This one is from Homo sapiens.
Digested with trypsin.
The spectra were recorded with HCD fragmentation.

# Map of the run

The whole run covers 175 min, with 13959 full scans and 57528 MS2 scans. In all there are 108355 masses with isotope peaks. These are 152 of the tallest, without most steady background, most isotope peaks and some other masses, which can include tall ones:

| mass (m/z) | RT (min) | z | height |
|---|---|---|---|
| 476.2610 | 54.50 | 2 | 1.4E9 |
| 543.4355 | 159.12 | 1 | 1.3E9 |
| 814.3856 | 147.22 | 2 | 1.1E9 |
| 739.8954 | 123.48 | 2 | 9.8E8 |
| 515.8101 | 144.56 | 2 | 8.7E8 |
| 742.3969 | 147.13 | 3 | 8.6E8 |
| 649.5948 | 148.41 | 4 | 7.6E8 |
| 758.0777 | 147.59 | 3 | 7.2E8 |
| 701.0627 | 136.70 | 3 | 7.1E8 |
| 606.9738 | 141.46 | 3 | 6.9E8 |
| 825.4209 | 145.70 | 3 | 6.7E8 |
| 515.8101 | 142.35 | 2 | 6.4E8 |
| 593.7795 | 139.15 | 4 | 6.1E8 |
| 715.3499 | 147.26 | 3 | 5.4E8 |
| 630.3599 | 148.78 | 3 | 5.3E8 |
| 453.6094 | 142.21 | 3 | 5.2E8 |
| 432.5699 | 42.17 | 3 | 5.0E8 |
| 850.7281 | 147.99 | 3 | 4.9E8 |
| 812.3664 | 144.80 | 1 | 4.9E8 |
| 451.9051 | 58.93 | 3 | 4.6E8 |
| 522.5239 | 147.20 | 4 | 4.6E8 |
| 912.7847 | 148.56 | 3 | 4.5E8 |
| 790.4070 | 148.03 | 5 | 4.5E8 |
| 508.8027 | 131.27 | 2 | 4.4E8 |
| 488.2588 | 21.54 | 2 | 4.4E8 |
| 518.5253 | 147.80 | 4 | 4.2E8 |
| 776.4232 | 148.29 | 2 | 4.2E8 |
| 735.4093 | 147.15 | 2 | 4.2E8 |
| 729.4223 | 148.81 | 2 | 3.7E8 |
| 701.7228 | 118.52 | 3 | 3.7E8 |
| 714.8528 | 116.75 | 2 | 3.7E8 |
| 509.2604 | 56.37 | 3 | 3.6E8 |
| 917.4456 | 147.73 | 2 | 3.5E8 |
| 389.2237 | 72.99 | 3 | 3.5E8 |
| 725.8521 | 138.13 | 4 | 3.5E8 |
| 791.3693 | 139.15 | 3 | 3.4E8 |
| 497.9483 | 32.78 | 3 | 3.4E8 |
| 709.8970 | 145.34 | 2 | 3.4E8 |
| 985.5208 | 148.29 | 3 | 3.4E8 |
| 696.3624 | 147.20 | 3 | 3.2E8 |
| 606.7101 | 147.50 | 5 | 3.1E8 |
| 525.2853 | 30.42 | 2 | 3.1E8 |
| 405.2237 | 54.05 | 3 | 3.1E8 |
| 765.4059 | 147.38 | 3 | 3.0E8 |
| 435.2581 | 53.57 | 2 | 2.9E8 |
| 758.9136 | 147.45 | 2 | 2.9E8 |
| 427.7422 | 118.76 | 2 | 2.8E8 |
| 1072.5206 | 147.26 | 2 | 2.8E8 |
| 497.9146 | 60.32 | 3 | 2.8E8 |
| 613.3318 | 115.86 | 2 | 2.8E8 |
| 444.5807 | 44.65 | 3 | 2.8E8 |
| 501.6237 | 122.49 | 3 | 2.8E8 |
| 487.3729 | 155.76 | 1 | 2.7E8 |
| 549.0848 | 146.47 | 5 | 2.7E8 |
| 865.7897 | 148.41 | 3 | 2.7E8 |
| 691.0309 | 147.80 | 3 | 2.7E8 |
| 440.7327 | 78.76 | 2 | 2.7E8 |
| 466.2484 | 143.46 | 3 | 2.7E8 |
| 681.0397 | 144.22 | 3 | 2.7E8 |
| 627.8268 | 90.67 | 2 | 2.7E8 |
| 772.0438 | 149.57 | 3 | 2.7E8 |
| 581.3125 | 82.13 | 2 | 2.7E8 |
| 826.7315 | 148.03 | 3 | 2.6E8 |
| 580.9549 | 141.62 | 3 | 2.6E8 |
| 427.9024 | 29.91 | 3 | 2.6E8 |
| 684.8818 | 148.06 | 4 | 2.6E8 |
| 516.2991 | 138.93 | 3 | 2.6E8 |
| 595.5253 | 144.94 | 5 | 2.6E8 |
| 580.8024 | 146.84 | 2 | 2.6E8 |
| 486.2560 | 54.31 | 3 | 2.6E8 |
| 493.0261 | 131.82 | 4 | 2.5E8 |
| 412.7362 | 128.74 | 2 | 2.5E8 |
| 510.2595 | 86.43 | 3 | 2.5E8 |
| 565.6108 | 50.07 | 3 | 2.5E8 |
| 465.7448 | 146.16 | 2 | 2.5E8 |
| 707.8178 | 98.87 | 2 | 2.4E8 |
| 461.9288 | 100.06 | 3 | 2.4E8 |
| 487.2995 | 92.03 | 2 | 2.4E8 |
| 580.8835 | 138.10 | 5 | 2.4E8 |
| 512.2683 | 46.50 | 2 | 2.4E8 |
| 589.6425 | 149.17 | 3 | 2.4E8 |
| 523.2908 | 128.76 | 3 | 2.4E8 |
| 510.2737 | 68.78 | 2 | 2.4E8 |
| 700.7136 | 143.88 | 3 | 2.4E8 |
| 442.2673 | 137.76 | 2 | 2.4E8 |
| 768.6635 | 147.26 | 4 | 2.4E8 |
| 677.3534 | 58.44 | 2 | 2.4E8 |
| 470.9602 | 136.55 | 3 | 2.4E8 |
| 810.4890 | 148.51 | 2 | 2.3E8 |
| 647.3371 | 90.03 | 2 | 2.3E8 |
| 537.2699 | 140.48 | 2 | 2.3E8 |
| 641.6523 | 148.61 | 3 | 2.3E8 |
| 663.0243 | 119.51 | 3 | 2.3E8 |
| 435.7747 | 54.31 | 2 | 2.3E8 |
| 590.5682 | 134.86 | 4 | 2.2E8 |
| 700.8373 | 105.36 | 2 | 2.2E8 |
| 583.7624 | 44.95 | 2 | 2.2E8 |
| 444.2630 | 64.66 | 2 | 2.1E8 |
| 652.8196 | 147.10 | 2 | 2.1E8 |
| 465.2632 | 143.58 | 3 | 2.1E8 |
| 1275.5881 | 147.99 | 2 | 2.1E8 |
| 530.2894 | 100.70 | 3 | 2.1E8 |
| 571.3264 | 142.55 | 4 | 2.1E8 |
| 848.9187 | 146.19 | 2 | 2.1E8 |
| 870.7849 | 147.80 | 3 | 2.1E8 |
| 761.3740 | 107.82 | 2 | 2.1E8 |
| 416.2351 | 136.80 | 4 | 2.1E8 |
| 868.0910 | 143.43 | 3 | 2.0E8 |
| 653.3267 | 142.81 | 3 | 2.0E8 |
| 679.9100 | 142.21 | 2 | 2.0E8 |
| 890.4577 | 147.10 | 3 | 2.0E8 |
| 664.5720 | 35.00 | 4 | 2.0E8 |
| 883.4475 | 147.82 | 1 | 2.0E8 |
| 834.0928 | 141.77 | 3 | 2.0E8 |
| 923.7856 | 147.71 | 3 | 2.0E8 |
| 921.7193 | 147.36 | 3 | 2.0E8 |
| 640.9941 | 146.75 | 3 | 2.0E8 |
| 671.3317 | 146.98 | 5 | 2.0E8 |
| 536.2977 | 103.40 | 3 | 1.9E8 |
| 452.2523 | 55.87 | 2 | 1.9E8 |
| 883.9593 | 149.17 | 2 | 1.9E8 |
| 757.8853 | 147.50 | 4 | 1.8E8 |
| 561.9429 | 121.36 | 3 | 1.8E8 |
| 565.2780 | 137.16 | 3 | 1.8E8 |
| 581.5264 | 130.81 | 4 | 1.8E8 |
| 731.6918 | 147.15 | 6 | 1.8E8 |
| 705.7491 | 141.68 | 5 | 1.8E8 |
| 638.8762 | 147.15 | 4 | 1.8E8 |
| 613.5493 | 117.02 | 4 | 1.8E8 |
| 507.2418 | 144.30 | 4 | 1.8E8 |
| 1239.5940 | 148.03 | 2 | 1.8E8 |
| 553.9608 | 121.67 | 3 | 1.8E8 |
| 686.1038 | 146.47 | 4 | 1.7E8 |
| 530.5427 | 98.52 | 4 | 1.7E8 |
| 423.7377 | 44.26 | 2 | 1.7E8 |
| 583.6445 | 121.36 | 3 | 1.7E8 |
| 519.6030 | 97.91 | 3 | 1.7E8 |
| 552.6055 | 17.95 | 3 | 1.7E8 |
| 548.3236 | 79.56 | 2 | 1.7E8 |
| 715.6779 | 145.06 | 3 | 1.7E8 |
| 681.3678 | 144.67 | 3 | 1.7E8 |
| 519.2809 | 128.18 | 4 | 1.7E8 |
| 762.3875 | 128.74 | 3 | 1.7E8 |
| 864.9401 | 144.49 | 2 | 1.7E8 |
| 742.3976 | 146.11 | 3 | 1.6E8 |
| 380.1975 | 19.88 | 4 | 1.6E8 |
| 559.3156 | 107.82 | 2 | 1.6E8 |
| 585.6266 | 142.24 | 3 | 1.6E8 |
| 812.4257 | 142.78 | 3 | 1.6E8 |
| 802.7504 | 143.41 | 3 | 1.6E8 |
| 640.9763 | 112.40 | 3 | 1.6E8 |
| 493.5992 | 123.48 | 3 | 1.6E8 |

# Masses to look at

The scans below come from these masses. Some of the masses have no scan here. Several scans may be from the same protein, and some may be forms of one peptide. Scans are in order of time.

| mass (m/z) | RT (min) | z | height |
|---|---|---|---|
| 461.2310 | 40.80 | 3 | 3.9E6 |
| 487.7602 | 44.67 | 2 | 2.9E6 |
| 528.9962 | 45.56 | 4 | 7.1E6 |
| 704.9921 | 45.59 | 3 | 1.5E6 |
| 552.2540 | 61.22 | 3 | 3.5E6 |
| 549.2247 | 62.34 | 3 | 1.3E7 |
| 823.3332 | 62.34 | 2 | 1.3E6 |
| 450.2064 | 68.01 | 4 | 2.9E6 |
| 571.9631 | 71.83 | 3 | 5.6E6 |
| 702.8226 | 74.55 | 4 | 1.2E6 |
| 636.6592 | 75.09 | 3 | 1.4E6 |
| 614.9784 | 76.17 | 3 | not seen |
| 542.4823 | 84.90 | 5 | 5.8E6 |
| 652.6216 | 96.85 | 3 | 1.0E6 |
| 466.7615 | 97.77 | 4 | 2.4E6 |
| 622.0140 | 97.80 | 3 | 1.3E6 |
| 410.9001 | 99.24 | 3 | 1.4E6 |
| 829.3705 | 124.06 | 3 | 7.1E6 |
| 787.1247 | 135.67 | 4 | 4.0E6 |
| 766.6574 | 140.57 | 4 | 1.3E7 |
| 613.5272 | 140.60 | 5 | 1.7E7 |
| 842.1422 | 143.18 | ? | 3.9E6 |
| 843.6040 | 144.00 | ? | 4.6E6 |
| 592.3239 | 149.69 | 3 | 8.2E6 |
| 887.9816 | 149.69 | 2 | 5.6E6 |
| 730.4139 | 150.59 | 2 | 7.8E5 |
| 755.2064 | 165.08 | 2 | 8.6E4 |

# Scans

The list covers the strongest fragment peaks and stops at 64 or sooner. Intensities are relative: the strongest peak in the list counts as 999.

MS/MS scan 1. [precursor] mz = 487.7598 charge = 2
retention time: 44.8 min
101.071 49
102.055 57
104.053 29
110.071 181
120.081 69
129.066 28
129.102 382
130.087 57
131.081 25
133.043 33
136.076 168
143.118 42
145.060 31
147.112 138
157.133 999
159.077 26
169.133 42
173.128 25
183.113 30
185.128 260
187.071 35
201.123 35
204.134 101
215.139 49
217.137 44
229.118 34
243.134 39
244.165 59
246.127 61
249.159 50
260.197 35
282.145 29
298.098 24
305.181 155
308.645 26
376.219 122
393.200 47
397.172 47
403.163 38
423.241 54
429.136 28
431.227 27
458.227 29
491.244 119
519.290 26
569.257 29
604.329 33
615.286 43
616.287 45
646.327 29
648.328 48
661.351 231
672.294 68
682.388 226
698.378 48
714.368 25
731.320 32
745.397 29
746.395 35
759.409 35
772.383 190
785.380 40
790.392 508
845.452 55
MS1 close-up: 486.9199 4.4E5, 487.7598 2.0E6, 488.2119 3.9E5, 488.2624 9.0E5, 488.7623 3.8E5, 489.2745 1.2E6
First choice: AIEGLDATGK
Estimated probability: 0.99
Also possible: none found
Peak identities:
147.112 → y1
204.134 → y2
305.181 → y3
376.219 → y4
491.244 → y5
246.127 → y5^2
604.329 → y6
661.351 → y7
790.392 → y8
185.128 → b2
129.102 → y1-18
130.087 → y1-17
772.383 → y8-18
157.133 → a2
131.081 → int(TG-28)
159.077 → int(TG)
187.071 → int(EG)
201.123 → int(LD-28)
215.139 → int(IE-28)
229.118 → int(LD)
243.134 → int(IE)
102.055 → imm E

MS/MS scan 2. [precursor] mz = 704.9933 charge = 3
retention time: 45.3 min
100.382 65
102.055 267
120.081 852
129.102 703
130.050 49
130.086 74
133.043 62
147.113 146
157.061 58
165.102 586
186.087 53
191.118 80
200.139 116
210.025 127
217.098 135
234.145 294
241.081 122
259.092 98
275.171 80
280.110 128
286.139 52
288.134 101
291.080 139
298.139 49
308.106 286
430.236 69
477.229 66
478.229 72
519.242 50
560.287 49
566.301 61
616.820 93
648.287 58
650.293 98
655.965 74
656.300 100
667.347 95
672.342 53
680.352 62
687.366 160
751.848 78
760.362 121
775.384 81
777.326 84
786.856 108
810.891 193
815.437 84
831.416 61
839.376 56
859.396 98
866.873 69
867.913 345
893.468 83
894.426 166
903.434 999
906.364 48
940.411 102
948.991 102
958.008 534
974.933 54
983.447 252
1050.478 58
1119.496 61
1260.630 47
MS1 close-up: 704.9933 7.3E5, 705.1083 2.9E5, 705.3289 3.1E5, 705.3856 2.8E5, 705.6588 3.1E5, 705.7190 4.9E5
First choice: FC[+57.0215]ANTC[+57.0215]VEC[+57.0215]RKPIGADSK
Estimated probability: 0.99
Also possible: none found
Peak identities:
147.113 → y1
234.145 → y2
477.229 → y5
687.366 → y7
566.301 → y10^2
1260.630 → y11
680.352 → y12^2
760.362 → y13^2
810.891 → y14^2
867.913 → y15^2
903.434 → y16^2
983.447 → y17^2
655.965 → y17^3
308.106 → b2
940.411 → b16^2
129.102 → y1-18
130.086 → y1-17
751.848 → y13-17^2
859.396 → y15-17^2
894.426 → y16-18^2
974.933 → b17-18^2
280.110 → a2
186.087 → int(AN)
102.055 → imm E
120.081 → imm F
133.043 → imm C(cam)
656.300 → y17^3 13C

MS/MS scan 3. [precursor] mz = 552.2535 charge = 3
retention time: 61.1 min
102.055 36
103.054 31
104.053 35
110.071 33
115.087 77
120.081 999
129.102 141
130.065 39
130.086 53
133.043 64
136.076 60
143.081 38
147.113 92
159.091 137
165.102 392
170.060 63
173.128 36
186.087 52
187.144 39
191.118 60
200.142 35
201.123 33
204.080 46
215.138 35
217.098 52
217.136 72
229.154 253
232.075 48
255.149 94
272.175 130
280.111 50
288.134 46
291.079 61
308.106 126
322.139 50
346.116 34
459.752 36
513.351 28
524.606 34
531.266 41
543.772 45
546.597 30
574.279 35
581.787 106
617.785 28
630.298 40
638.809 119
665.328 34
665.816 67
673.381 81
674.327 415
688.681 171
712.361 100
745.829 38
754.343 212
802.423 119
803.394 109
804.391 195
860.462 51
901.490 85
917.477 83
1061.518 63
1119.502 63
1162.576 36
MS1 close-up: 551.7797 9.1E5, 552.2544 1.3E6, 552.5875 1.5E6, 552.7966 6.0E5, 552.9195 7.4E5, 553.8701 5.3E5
Against scan 2, the neutral mass is about 458.22 Da lighter. The peaks in common include that scan's b2. Moved by the same mass, divided by the ion's charge: scan 2's y11 to 802.423 (y6 here), y14^2 to 581.787 (y9^2 here), y15^2 to 638.809 (y10^2 here), y16^2 to 674.327 (y11^2 here), y17^2 to 754.343 (y12^2 here).
First choice: FC[+57.0215]ANTC[+57.0215]VEC[+57.0215]RKPI
Estimated probability: 0.99
Also possible: none found
Peak identities:
229.154 → y2
513.351 → y4
673.381 → y5
802.423 → y6
901.490 → y7
1061.518 → y8
531.266 → y8^2
1162.576 → y9
581.787 → y9^2
638.809 → y10^2
674.327 → y11^2
754.343 → y12^2
308.106 → b2
630.298 → y10-17^2
665.328 → y11-18^2
665.816 → y11-17^2
745.829 → y12-17^2
280.111 → a2
186.087 → int(AN)
204.080 → int(C[+57.0215]A-28)
232.075 → int(C[+57.0215]A)
346.116 → int(C[+57.0215]AN)
574.279 → int(EC[+57.0215]RK)
102.055 → imm E
120.081 → imm F
133.043 → imm C(cam)

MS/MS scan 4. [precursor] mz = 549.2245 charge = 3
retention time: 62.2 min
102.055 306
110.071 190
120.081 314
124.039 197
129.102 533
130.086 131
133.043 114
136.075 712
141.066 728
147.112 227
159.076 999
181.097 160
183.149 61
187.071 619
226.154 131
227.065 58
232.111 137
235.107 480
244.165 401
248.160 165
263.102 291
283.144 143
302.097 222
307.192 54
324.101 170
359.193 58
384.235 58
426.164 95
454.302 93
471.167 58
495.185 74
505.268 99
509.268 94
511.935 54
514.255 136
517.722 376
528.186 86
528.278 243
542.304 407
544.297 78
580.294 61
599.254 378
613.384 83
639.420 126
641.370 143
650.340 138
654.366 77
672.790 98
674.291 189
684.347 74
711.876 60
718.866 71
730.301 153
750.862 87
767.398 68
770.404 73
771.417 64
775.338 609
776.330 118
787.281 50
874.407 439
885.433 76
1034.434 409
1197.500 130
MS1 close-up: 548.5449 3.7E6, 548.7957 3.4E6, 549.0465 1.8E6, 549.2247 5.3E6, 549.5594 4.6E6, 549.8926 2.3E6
First choice: GEDFYC[+57.0215]VTC[+57.0215]HETK
Estimated probability: 0.99
Also possible: none found
Peak identities:
147.112 → y1
248.160 → y2
674.291 → y5
775.338 → y6
874.407 → y7
1034.434 → y8
517.722 → y8^2
1197.500 → y9
599.254 → y9^2
672.790 → y10^2
730.301 → y11^2
187.071 → b2
302.097 → b3
129.102 → y1-18
130.086 → y1-17
359.193 → y3-18
159.076 → a2
235.107 → int(DF-28)
263.102 → int(DF)
324.101 → int(YC[+57.0215])
426.164 → int(DFY)
471.167 → int(FYC[+57.0215])
528.186 → int(TC[+57.0215]HE)
102.055 → imm E
110.071 → imm H
120.081 → imm F
133.043 → imm C(cam)
136.075 → imm Y
Probable second peptide in the scan: GRGITGVEDKESWHGKPLPK/4 at m/z 548.54, with y2 244.165, b4 384.235, y4 454.302, b6 542.304, y6 639.420, b7 641.370

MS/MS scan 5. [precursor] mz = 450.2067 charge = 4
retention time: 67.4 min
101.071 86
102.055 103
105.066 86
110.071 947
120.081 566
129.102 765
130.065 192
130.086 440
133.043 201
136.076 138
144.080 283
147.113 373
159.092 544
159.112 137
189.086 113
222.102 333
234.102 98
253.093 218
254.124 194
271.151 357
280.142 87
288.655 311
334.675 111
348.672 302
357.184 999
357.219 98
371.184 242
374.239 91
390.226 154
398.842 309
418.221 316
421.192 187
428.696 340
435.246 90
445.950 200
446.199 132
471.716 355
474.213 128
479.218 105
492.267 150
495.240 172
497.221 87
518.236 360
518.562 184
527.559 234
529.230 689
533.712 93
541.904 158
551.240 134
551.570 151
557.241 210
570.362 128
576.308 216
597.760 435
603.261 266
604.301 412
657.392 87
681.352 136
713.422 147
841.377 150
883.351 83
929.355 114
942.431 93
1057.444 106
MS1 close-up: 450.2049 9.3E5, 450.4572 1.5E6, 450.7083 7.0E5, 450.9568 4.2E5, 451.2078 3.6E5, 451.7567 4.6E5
First choice: NRFWHDTC[+57.0215]FRC[+57.0215]AK
Estimated probability: 0.99
Also possible: none found
Peak identities:
147.113 → y1
681.352 → y5
841.377 → y6
421.192 → y6^2
942.431 → y7
471.716 → y7^2
1057.444 → y8
529.230 → y8^2
597.760 → y9^2
398.842 → y9^3
271.151 → b2
418.221 → b3
604.301 → b4
371.184 → b5^2
428.696 → b6^2
479.218 → b7^2
474.213 → b10^3
527.559 → b11^3
551.240 → b12^3
129.102 → y1-18
130.086 → y1-17
254.124 → b2-17
390.226 → a3
576.308 → a4
445.950 → parent-17^4
253.093 → int(HD)
110.071 → imm H
120.081 → imm F
133.043 → imm C(cam)
159.092 → imm W
446.199 → parent-17^4 13C
551.570 → b12^3 13C

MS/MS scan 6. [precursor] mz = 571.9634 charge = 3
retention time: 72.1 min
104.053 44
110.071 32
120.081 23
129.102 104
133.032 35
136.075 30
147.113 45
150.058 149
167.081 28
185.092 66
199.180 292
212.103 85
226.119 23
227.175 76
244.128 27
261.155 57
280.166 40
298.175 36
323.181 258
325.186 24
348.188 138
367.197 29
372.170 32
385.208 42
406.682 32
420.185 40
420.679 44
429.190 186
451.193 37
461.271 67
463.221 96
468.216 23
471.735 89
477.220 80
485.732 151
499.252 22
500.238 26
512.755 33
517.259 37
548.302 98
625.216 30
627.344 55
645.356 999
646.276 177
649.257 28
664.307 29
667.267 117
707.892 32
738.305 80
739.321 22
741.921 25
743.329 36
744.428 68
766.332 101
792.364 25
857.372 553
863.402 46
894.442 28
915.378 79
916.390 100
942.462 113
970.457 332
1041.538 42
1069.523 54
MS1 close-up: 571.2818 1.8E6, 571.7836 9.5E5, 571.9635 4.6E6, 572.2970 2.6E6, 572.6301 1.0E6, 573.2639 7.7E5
First choice: SGTREDPNLVPSISNK
Estimated probability: 0.99
Also possible: none found
Peak identities:
147.113 → y1
261.155 → y2
348.188 → y3
461.271 → y4
548.302 → y5
645.356 → y6
323.181 → y6^2
744.428 → y7
646.276 → b6
743.329 → b7
372.170 → b7^2
857.372 → b8
429.190 → b8^2
970.457 → b9
485.732 → b9^2
1069.523 → b10
129.102 → y1-18
244.128 → y2-17
627.344 → y6-18
420.185 → b8-18^2
420.679 → b8-17^2
477.220 → b9-17^2
942.462 → a9
167.081 → int(PS-18)
185.092 → int(PS)
212.103 → int(PN)
280.166 → int(PSI-18)
298.175 → int(PSI)
325.186 → int(PNL)
385.208 → int(PSIS)
499.252 → int(PSISN)

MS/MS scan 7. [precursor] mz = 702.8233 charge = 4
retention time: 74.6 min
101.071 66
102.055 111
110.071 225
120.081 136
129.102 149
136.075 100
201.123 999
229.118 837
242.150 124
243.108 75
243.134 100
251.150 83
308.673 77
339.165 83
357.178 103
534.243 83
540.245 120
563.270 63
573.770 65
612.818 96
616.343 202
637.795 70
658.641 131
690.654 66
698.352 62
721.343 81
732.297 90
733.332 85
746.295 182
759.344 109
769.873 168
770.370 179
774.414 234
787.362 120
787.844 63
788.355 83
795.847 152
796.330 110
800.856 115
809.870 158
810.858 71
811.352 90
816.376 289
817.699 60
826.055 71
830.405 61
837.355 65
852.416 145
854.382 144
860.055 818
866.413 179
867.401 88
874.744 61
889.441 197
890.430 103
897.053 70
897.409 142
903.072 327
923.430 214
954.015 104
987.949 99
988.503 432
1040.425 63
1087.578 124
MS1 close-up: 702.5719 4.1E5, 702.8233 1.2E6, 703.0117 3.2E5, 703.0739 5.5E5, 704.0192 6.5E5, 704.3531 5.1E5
First choice: VEMSYQRMENPGC[+57.0215]HVVDASPSREK at M+2
Estimated probability: 0.98
Also possible: none found
Peak identities:
616.343 → y5
308.673 → y5^2
774.414 → y7
889.441 → y8
988.503 → y9
1087.578 → y10
612.818 → y11^2
721.343 → y13^2
769.873 → y14^2
787.362 → y20^3
816.376 → y21^3
860.055 → y22^3
903.072 → y23^3
229.118 → b2
129.102 → y1-18
201.123 → a2
101.071 → imm Q
102.055 → imm E
110.071 → imm H
136.075 → imm Y
770.370 → y14^2 13C

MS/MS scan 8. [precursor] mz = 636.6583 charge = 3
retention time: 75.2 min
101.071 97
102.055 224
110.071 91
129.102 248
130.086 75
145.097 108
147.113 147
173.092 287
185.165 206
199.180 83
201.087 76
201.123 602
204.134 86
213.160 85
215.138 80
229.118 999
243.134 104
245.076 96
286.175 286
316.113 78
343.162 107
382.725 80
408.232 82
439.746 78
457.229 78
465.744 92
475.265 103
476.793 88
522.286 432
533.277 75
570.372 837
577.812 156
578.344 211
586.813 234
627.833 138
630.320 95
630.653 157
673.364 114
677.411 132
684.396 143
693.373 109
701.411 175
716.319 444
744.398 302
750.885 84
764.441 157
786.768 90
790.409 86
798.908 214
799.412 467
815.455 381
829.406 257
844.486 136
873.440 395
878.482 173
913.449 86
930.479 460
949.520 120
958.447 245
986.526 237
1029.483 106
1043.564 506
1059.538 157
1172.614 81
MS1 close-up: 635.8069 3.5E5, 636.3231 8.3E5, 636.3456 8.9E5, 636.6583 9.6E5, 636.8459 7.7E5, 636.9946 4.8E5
First choice: TREEAELEANSVFRQK at M+1
Estimated probability: 0.99
Also possible: none found
Peak identities:
147.113 → y1
578.344 → y4
677.411 → y5
764.441 → y6
382.725 → y6^2
878.482 → y7
439.746 → y7^2
949.520 → y8
475.265 → y8^2
716.319 → b6
829.406 → b7
958.447 → b8
1029.483 → b9
129.102 → y1-18
130.086 → y1-17
630.320 → parent-18^3
630.653 → parent-17^3
101.071 → imm Q
102.055 → imm E

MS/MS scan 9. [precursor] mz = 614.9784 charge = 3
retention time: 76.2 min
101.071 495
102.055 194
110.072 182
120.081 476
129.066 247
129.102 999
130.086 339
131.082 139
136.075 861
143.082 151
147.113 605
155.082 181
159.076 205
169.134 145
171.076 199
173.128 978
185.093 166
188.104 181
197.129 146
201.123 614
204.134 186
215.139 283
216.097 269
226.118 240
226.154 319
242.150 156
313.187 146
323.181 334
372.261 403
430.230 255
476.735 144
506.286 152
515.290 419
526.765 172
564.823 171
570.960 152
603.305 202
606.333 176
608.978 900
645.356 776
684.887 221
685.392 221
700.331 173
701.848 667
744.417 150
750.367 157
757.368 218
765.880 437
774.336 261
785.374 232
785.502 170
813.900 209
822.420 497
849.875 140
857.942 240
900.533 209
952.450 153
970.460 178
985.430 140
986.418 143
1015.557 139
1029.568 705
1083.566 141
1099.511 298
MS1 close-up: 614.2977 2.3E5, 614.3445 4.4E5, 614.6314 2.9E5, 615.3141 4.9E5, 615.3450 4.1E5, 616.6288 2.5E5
Relative to scan 6, the neutral mass is about 129.04 Da heavier. Recurring here: that scan's y1, y6, y6^2 and y7. Moved by the same mass: scan 6's b8 to 986.418 (b10 here), b9 to 1099.511 (b11 here).
First choice: GASGTREDPN[+0.9840]LVPSISNK
Estimated probability: 0.80
Also possible: none found
Peak identities:
147.113 → y1
131.082 → y2^2
645.356 → y6
323.181 → y6^2
744.417 → y7
857.942 → y16^2
129.066 → b2
216.097 → b3
774.336 → b8
986.418 → b10
1099.511 → b11
129.102 → y1-18
130.086 → y1-17
101.071 → a2
188.104 → a3
608.978 → parent-18^3
102.055 → imm E

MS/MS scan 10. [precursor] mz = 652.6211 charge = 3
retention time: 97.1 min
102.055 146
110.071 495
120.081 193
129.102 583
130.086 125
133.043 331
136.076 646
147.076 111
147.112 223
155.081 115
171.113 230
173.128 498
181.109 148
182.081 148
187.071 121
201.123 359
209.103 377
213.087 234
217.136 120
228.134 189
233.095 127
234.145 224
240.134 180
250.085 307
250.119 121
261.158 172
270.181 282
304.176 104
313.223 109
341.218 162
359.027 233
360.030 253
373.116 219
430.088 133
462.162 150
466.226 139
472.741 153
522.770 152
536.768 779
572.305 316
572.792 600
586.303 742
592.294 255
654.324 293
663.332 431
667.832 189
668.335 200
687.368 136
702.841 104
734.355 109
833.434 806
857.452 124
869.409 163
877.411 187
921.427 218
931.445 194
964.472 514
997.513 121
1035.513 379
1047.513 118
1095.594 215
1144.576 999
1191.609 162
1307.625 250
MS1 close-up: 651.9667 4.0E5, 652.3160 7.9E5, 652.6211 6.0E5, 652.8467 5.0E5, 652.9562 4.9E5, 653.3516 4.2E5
First choice: RFVFHQEQVYC[+57.0215]PDC[+57.0215]A
Estimated probability: 0.99
Also possible: none found
Peak identities:
250.085 → y2
462.162 → y4
304.176 → b2
687.368 → b5
472.741 → b7^2
536.768 → b8^2
586.303 → b9^2
667.832 → b10^2
373.116 → int(C[+57.0215]PD)
102.055 → imm E
110.071 → imm H
120.081 → imm F
133.043 → imm C(cam)
136.076 → imm Y
668.335 → b10^2 13C

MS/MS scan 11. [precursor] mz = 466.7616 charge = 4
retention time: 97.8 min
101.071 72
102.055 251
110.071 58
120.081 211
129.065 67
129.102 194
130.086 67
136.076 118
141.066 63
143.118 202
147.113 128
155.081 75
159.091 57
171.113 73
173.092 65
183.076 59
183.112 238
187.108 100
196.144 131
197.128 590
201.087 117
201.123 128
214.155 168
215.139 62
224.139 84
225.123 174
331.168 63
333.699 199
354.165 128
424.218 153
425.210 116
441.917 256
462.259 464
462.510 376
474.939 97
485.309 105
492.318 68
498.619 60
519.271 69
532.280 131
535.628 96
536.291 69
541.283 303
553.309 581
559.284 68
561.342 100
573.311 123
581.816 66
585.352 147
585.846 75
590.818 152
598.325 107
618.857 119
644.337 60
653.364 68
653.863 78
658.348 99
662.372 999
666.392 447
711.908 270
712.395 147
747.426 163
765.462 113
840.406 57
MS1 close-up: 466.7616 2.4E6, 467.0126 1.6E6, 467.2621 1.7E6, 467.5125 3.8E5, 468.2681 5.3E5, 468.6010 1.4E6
First choice: QLEAVSDRVTVLYRSK
Estimated probability: 0.99
Also possible: none found
Peak identities:
147.113 → y1
553.309 → y4
666.392 → y5
333.699 → y5^2
765.462 → y6
561.342 → y9^2
618.857 → y10^2
662.372 → y11^2
441.917 → y11^3
711.908 → y12^2
474.939 → y12^3
747.426 → y13^2
498.619 → y13^3
573.311 → b15^3
129.102 → y1-18
130.086 → y1-17
653.364 → y11-18^2
653.863 → y11-17^2
224.139 → b2-18
225.123 → b2-17
354.165 → b3-17
424.218 → b4-18
541.283 → b10-18^2
590.818 → b11-18^2
101.071 → a1
214.155 → a2
462.259 → parent-18^4
462.510 → parent-17^4
143.118 → int(AV-28)
171.113 → int(AV)
173.092 → int(EA-28)
183.076 → int(EA-18)
183.112 → int(VT-18)
187.108 → int(VS)
201.087 → int(EA)
201.123 → int(VT)
102.055 → imm E
136.076 → imm Y

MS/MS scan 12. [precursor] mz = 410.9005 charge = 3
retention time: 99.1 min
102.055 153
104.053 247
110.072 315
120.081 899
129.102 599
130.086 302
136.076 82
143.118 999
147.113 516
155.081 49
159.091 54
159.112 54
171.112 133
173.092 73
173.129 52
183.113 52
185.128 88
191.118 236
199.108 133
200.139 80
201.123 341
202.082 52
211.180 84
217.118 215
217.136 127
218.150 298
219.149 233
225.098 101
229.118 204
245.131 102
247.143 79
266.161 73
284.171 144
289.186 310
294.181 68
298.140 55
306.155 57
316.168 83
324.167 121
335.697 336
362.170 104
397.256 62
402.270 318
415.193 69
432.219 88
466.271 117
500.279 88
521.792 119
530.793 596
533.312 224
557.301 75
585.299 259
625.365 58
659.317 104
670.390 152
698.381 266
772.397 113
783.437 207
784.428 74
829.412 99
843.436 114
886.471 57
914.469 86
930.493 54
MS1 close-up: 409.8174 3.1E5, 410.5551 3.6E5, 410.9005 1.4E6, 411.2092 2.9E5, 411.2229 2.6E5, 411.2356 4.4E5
First choice: GLEREIMLAAK
Estimated probability: 0.99
Also possible: none found
Peak identities:
147.113 → y1
218.150 → y2
289.186 → y3
402.270 → y4
533.312 → y5
466.271 → y8^2
530.793 → y9^2
171.112 → b2
585.299 → b5
698.381 → b6
129.102 → y1-18
130.086 → y1-17
200.139 → y2-18
201.123 → y2-17
521.792 → y9-18^2
143.118 → a2
557.301 → a5
670.390 → a6
185.128 → int(LA)
217.136 → int(IM-28)
245.131 → int(IM)
316.168 → int(MLA)
415.193 → int(ERE)
102.055 → imm E
104.053 → imm M

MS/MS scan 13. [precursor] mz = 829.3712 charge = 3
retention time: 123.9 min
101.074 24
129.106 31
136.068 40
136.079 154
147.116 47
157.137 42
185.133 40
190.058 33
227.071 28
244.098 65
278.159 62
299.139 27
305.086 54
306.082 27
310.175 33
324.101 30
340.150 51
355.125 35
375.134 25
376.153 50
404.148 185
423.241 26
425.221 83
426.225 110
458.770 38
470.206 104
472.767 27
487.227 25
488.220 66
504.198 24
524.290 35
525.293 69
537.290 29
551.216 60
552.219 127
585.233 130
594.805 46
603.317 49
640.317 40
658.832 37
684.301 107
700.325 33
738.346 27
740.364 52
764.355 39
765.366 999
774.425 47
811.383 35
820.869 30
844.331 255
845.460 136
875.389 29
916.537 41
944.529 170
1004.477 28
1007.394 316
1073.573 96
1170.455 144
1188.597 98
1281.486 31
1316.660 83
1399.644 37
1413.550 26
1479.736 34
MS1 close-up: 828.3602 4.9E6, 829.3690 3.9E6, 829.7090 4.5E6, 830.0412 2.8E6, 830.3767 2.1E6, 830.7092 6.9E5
First choice: LAGQRFTAVEDQYYC[+57.0215]VDC[+57.0215]YK
Estimated probability: 0.99
Also possible: none found
Peak identities:
310.175 → y2
470.206 → y3
585.233 → y4
684.301 → y5
844.331 → y6
1007.394 → y7
504.198 → y7^2
1170.455 → y8
1413.550 → y10
774.425 → b7
845.460 → b8
944.529 → b9
472.767 → b9^2
1073.573 → b10
537.290 → b10^2
1188.597 → b11
594.805 → b11^2
1316.660 → b12
658.832 → b12^2
740.364 → b13^2
1281.486 → y9-17
916.537 → a9
324.101 → int(YC[+57.0215])
375.134 → int(C[+57.0215]VD)

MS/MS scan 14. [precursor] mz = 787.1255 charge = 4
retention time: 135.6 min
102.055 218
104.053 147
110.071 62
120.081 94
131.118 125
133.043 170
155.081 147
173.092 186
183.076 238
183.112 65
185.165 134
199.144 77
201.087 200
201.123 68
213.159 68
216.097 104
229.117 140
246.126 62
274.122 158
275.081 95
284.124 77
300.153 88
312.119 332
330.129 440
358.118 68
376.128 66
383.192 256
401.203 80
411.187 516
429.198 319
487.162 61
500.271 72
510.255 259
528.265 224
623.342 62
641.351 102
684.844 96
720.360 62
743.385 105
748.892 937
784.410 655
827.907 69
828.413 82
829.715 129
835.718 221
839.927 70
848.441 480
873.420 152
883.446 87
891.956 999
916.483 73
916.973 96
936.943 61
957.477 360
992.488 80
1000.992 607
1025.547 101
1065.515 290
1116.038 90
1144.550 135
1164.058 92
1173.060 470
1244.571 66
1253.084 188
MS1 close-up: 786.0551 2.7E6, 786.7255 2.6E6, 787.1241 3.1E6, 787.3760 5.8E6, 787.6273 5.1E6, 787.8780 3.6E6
First choice: EAEVVLC[+57.0215]GGTESMSQAPYC[+57.0215]VRNVRFGTK
Estimated probability: 0.99
Also possible: none found
Peak identities:
748.892 → y12^2
784.410 → y13^2
848.441 → y14^2
891.956 → y15^2
957.477 → y16^2
1000.992 → y17^2
1065.515 → y18^2
1116.038 → y19^2
1144.550 → y20^2
1173.060 → y21^2
1253.084 → y22^2
835.718 → y22^3
873.420 → y23^3
201.087 → b2
330.129 → b3
429.198 → b4
528.265 → b5
641.351 → b6
839.927 → y14-17^2
883.446 → y15-17^2
992.488 → y17-17^2
1164.058 → y21-18^2
1244.571 → y22-17^2
183.076 → b2-18
312.119 → b3-18
411.187 → b4-18
510.255 → b5-18
623.342 → b6-18
102.055 → a1
173.092 → a2
401.203 → a4
500.271 → a5
185.165 → int(VL-28)
199.144 → int(VV)
201.123 → int(EV-28)
213.159 → int(VL)
216.097 → int(SQ)
229.117 → int(EV)
246.126 → int(LC[+57.0215]-28)
274.122 → int(LC[+57.0215])
275.081 → int(C[+57.0215]GG)
300.153 → int(AEV)
376.128 → int(C[+57.0215]GGT)
104.053 → imm M
120.081 → imm F
133.043 → imm C(cam)

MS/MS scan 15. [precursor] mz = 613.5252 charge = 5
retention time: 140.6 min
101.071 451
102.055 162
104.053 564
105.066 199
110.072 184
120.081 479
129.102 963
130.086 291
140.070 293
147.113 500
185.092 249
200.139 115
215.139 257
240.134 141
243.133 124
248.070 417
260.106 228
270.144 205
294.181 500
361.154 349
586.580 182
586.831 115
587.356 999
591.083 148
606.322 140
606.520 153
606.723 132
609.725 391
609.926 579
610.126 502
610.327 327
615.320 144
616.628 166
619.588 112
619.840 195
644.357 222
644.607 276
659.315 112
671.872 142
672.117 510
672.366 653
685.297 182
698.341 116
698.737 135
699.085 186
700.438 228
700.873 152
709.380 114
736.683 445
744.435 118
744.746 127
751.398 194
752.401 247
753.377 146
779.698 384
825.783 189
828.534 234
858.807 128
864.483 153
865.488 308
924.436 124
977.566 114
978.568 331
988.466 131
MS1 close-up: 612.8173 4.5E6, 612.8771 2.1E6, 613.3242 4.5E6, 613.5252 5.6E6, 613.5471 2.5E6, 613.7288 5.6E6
First choice: QTMQVDEHARPQTTLEQLQKLPPVFK at M+1
Estimated probability: 0.50
Also possible: QTMQVDEHARPQTTLEQLQ[+0.9840]KLPPVFK (confidence 0.10); QTMQVDEHARPQTTLEQ[+0.9840]LQKLPPVFK (confidence 0.10); QTMQVDEHARPQ[+0.9840]TTLEQLQKLPPVFK (confidence 0.10)
Either deamidation, or the instrument picked a heavier isotope.
Peak identities (first sequence):
147.113 → y1
294.181 → y2
587.356 → y5
700.438 → y6
828.534 → y7
698.737 → y18^3
825.783 → y21^3
858.807 → y22^3
361.154 → b3
129.102 → y1-18
130.086 → y1-17
685.297 → b6-18
924.436 → b16-18^2
988.466 → b17-18^2
101.071 → a1
609.725 → parent-18^5
609.926 → parent-17^5
102.055 → imm E
104.053 → imm M
110.072 → imm H
120.081 → imm F
610.126 → parent-17^5 13C
610.327 → parent-17^5 13C2

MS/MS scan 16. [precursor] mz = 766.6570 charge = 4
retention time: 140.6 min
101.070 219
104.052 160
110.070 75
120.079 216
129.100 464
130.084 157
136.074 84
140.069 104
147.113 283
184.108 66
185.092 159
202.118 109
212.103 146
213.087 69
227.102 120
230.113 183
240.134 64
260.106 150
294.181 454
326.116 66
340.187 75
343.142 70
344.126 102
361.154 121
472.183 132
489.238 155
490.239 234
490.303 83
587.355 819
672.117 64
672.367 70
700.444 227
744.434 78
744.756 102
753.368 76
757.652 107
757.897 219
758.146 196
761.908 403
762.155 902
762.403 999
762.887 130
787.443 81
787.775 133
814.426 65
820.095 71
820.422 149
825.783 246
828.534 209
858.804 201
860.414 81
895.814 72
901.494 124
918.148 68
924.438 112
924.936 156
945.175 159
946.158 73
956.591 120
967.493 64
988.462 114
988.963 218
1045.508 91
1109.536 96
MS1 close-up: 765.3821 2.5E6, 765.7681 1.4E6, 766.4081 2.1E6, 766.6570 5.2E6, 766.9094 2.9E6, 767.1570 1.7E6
First choice: QTMQVDEHARPQTTLEQLQKLPPVFK at M+1
Estimated probability: 0.98
Also possible: none found
Peak identities:
147.113 → y1
294.181 → y2
490.303 → y4
587.355 → y5
700.444 → y6
828.534 → y7
956.591 → y8
744.434 → y19^3
787.443 → y20^3
825.783 → y21^3
858.804 → y22^3
901.494 → y23^3
945.175 → y24^3
230.113 → b2
361.154 → b3
130.084 → y1-17
212.103 → b2-18
213.087 → b2-17
343.142 → b3-18
344.126 → b3-17
472.183 → b4-17
860.414 → b15-17^2
924.438 → b16-18^2
924.936 → b16-17^2
988.462 → b17-18^2
988.963 → b17-17^2
1045.508 → b18-17^2
1109.536 → b19-17^2
101.070 → a1
202.118 → a2
761.908 → parent-18^4
762.155 → parent-17^4
260.106 → int(MQ)
104.052 → imm M
110.070 → imm H
120.079 → imm F
762.403 → parent-17^4 13C
787.775 → y20^3 13C

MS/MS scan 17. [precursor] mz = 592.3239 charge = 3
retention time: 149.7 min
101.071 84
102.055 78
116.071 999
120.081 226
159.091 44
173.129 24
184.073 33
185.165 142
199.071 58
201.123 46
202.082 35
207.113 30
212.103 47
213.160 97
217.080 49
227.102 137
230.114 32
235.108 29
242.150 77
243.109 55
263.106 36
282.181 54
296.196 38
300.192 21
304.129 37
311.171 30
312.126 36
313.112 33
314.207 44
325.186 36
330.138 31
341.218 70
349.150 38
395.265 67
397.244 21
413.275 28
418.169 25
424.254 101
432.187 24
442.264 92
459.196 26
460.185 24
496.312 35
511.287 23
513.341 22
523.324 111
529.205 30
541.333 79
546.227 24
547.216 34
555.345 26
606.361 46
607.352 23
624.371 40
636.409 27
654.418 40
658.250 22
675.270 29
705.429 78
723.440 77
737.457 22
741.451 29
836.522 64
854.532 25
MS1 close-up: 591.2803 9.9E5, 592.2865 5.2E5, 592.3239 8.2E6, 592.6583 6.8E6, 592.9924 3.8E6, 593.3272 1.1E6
First choice: VLQTVLSLIQNSFSEP
Estimated probability: 0.99
Also possible: none found
Peak identities:
116.071 → y1
213.160 → b2
341.218 → b3
442.264 → b4
541.333 → b5
654.418 → b6
741.451 → b7
854.532 → b8
227.102 → y2-18
424.254 → b4-18
523.324 → b5-18
636.409 → b6-18
723.440 → b7-18
836.522 → b8-18
185.165 → a2
513.341 → a5
173.129 → int(TV-28)
184.073 → int(NS-18)
199.071 → int(SE-18)
201.123 → int(TV)
202.082 → int(NS)
207.113 → int(SF-28)
212.103 → int(QT-18)
217.080 → int(SE)
230.114 → int(QT)
235.108 → int(SF)
242.150 → int(LQ)
243.109 → int(QN)
282.181 → int(VLS-18)
296.196 → int(TVL-18)
300.192 → int(VLS)
314.207 → int(TVL)
330.138 → int(QNS)
349.150 → int(NSF)
413.275 → int(VLSL)
101.071 → imm Q
102.055 → imm E
120.081 → imm F

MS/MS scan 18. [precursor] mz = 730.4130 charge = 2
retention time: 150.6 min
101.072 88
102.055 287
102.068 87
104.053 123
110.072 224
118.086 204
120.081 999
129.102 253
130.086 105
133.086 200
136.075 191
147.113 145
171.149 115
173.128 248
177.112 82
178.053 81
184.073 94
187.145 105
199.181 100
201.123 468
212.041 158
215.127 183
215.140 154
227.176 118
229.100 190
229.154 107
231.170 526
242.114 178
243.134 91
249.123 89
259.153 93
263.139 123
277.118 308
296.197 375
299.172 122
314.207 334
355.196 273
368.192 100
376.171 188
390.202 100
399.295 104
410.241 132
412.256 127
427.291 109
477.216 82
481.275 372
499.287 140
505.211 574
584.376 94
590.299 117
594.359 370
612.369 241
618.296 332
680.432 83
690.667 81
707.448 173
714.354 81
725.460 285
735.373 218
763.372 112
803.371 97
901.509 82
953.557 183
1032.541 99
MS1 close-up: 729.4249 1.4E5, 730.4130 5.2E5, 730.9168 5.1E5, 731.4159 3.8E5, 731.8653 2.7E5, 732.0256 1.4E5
First choice: LSLLGGALPMFELV
Estimated probability: 0.99
Also possible: none found
Peak identities:
118.086 → y1
231.170 → y2
735.373 → y6
201.123 → b2
314.207 → b3
427.291 → b4
612.369 → b7
725.460 → b8
953.557 → b10
296.197 → b3-18
594.359 → b7-18
707.448 → b8-18
173.128 → a2
399.295 → a4
584.376 → a7
299.172 → int(LGGA)
376.171 → int(PMF)
390.202 → int(FEL)
505.211 → int(PMFE)
618.296 → int(PMFEL)
102.055 → imm E
104.053 → imm M
120.081 → imm F

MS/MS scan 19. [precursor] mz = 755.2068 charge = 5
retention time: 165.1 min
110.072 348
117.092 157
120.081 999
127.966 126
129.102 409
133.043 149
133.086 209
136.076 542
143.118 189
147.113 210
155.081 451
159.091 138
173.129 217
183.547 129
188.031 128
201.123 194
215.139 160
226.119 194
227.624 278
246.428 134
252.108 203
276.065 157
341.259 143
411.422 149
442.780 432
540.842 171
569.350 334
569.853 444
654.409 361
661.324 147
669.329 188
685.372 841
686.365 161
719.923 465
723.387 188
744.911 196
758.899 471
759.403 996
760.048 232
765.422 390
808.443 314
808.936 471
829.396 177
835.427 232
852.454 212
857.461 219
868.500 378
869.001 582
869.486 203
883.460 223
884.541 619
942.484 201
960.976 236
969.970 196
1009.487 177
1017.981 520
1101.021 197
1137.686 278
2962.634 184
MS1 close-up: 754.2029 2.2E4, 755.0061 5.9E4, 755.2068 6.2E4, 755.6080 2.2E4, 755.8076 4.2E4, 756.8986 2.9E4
First choice: HNFTPLARIVGYFVSGC[+57.0215]DPSIMGIGPVPAISGALKK at M+2
Estimated probability: 0.90
Also possible: none found
Peak identities:
147.113 → y1
884.541 → y9
442.780 → y9^2
540.842 → y11^2
1137.686 → y12
569.350 → y12^2
654.409 → y14^2
719.923 → y15^2
868.500 → y18^2
252.108 → b2
685.372 → b12^2
758.899 → b13^2
808.443 → b14^2
1017.981 → b18^2
129.102 → y1-18
1009.487 → b18-17^2
1101.021 → b20-18^2
155.081 → int(GP)
173.129 → int(SI-28)
201.123 → int(SI)
276.065 → int(C[+57.0215]D)
110.072 → imm H
120.081 → imm F
133.043 → imm C(cam)
136.076 → imm Y
569.853 → y12^2 13C
759.403 → b13^2 13C
869.001 → y18^2 13C

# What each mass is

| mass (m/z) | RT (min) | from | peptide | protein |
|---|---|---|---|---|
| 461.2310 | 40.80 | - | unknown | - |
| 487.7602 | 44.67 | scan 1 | AIEGLDATGK | CMPK2 |
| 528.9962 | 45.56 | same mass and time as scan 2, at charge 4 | FC[+57.0215]ANTC[+57.0215]VEC[+57.0215]RKPIGADSK | FHL1 (or a close relative) |
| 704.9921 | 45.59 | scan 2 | FC[+57.0215]ANTC[+57.0215]VEC[+57.0215]RKPIGADSK | FHL1 (or a close relative) |
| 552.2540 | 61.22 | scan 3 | FC[+57.0215]ANTC[+57.0215]VEC[+57.0215]RKPI | FHL1 (or a close relative) |
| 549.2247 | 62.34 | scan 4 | GEDFYC[+57.0215]VTC[+57.0215]HETK | FHL1 (or a close relative) |
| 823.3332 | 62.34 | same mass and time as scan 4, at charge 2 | GEDFYC[+57.0215]VTC[+57.0215]HETK | FHL1 (or a close relative) |
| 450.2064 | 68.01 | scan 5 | NRFWHDTC[+57.0215]FRC[+57.0215]AK | FHL1 (or a close relative) |
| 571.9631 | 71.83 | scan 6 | SGTREDPNLVPSISNK | COX5B |
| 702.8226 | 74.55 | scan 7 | VEMSYQRMENPGC[+57.0215]HVVDASPSREK at M+2 | CMPK2 |
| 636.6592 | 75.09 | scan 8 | TREEAELEANSVFRQK at M+1 | CMPK2 |
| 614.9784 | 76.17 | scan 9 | GASGTREDPN[+0.9840]LVPSISNK (uncertain) | COX5B, if the peptide is right |
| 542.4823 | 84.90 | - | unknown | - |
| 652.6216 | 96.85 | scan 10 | RFVFHQEQVYC[+57.0215]PDC[+57.0215]A | FHL1 (or a close relative) |
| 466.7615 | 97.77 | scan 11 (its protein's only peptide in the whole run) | QLEAVSDRVTVLYRSK | COQ6 (rests on one peptide) |
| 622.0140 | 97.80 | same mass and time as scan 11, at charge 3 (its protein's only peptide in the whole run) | QLEAVSDRVTVLYRSK | COQ6 (rests on one peptide) |
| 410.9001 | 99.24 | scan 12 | GLEREIMLAAK | COX5B |
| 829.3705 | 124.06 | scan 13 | LAGQRFTAVEDQYYC[+57.0215]VDC[+57.0215]YK | FHL1 (or a close relative) |
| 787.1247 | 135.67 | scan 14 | EAEVVLC[+57.0215]GGTESMSQAPYC[+57.0215]VRNVRFGTK | ACAA2 |
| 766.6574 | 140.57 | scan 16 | QTMQVDEHARPQTTLEQLQKLPPVFK at M+1 | ACAA2 |
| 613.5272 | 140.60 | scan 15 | QTMQVDEHARPQTTLEQLQKLPPVFK at M+1 (uncertain) | ACAA2 |
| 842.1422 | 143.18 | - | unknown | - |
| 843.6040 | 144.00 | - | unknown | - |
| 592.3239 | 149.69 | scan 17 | VLQTVLSLIQNSFSEP | CMPK2 |
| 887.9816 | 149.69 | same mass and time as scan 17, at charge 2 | VLQTVLSLIQNSFSEP | CMPK2 |
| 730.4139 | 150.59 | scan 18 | LSLLGGALPMFELV | ATG4B |
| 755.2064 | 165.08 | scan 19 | HNFTPLARIVGYFVSGC[+57.0215]DPSIMGIGPVPAISGALKK at M+2 | ACAA2 |

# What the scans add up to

- Scans 1, 7, 8 and 17: 4 peptides of UMP-CMP kinase 2, mitochondrial (CMPK2, Q5EBM0). These scans cover residues 256-265 and 394-449 of its 449 residues.
- Scans 2, 3, 4, 5, 10 and 13: 6 peptides of Isoform 1 of Four and a half LIM domains protein 1 (FHL1, Q13642-1). These scans cover residues 35-52, 58-70, 145-157, 195-214 and 263-277 of its 280 residues. Each could also come from a close relative.
- Scans 6 and 12: 2 peptides of Cytochrome c oxidase subunit 5B, mitochondrial (COX5B, P10606). These scans cover residues 46-56 and 71-86 of its 129 residues. Scan 9 may belong here too.
- Scans 14, 15, 16 and 19: 3 peptides of 3-ketoacyl-CoA thiolase, mitochondrial (ACAA2, P42765). These scans cover residues 110-137, 215-240 and 271-306 of its 397 residues.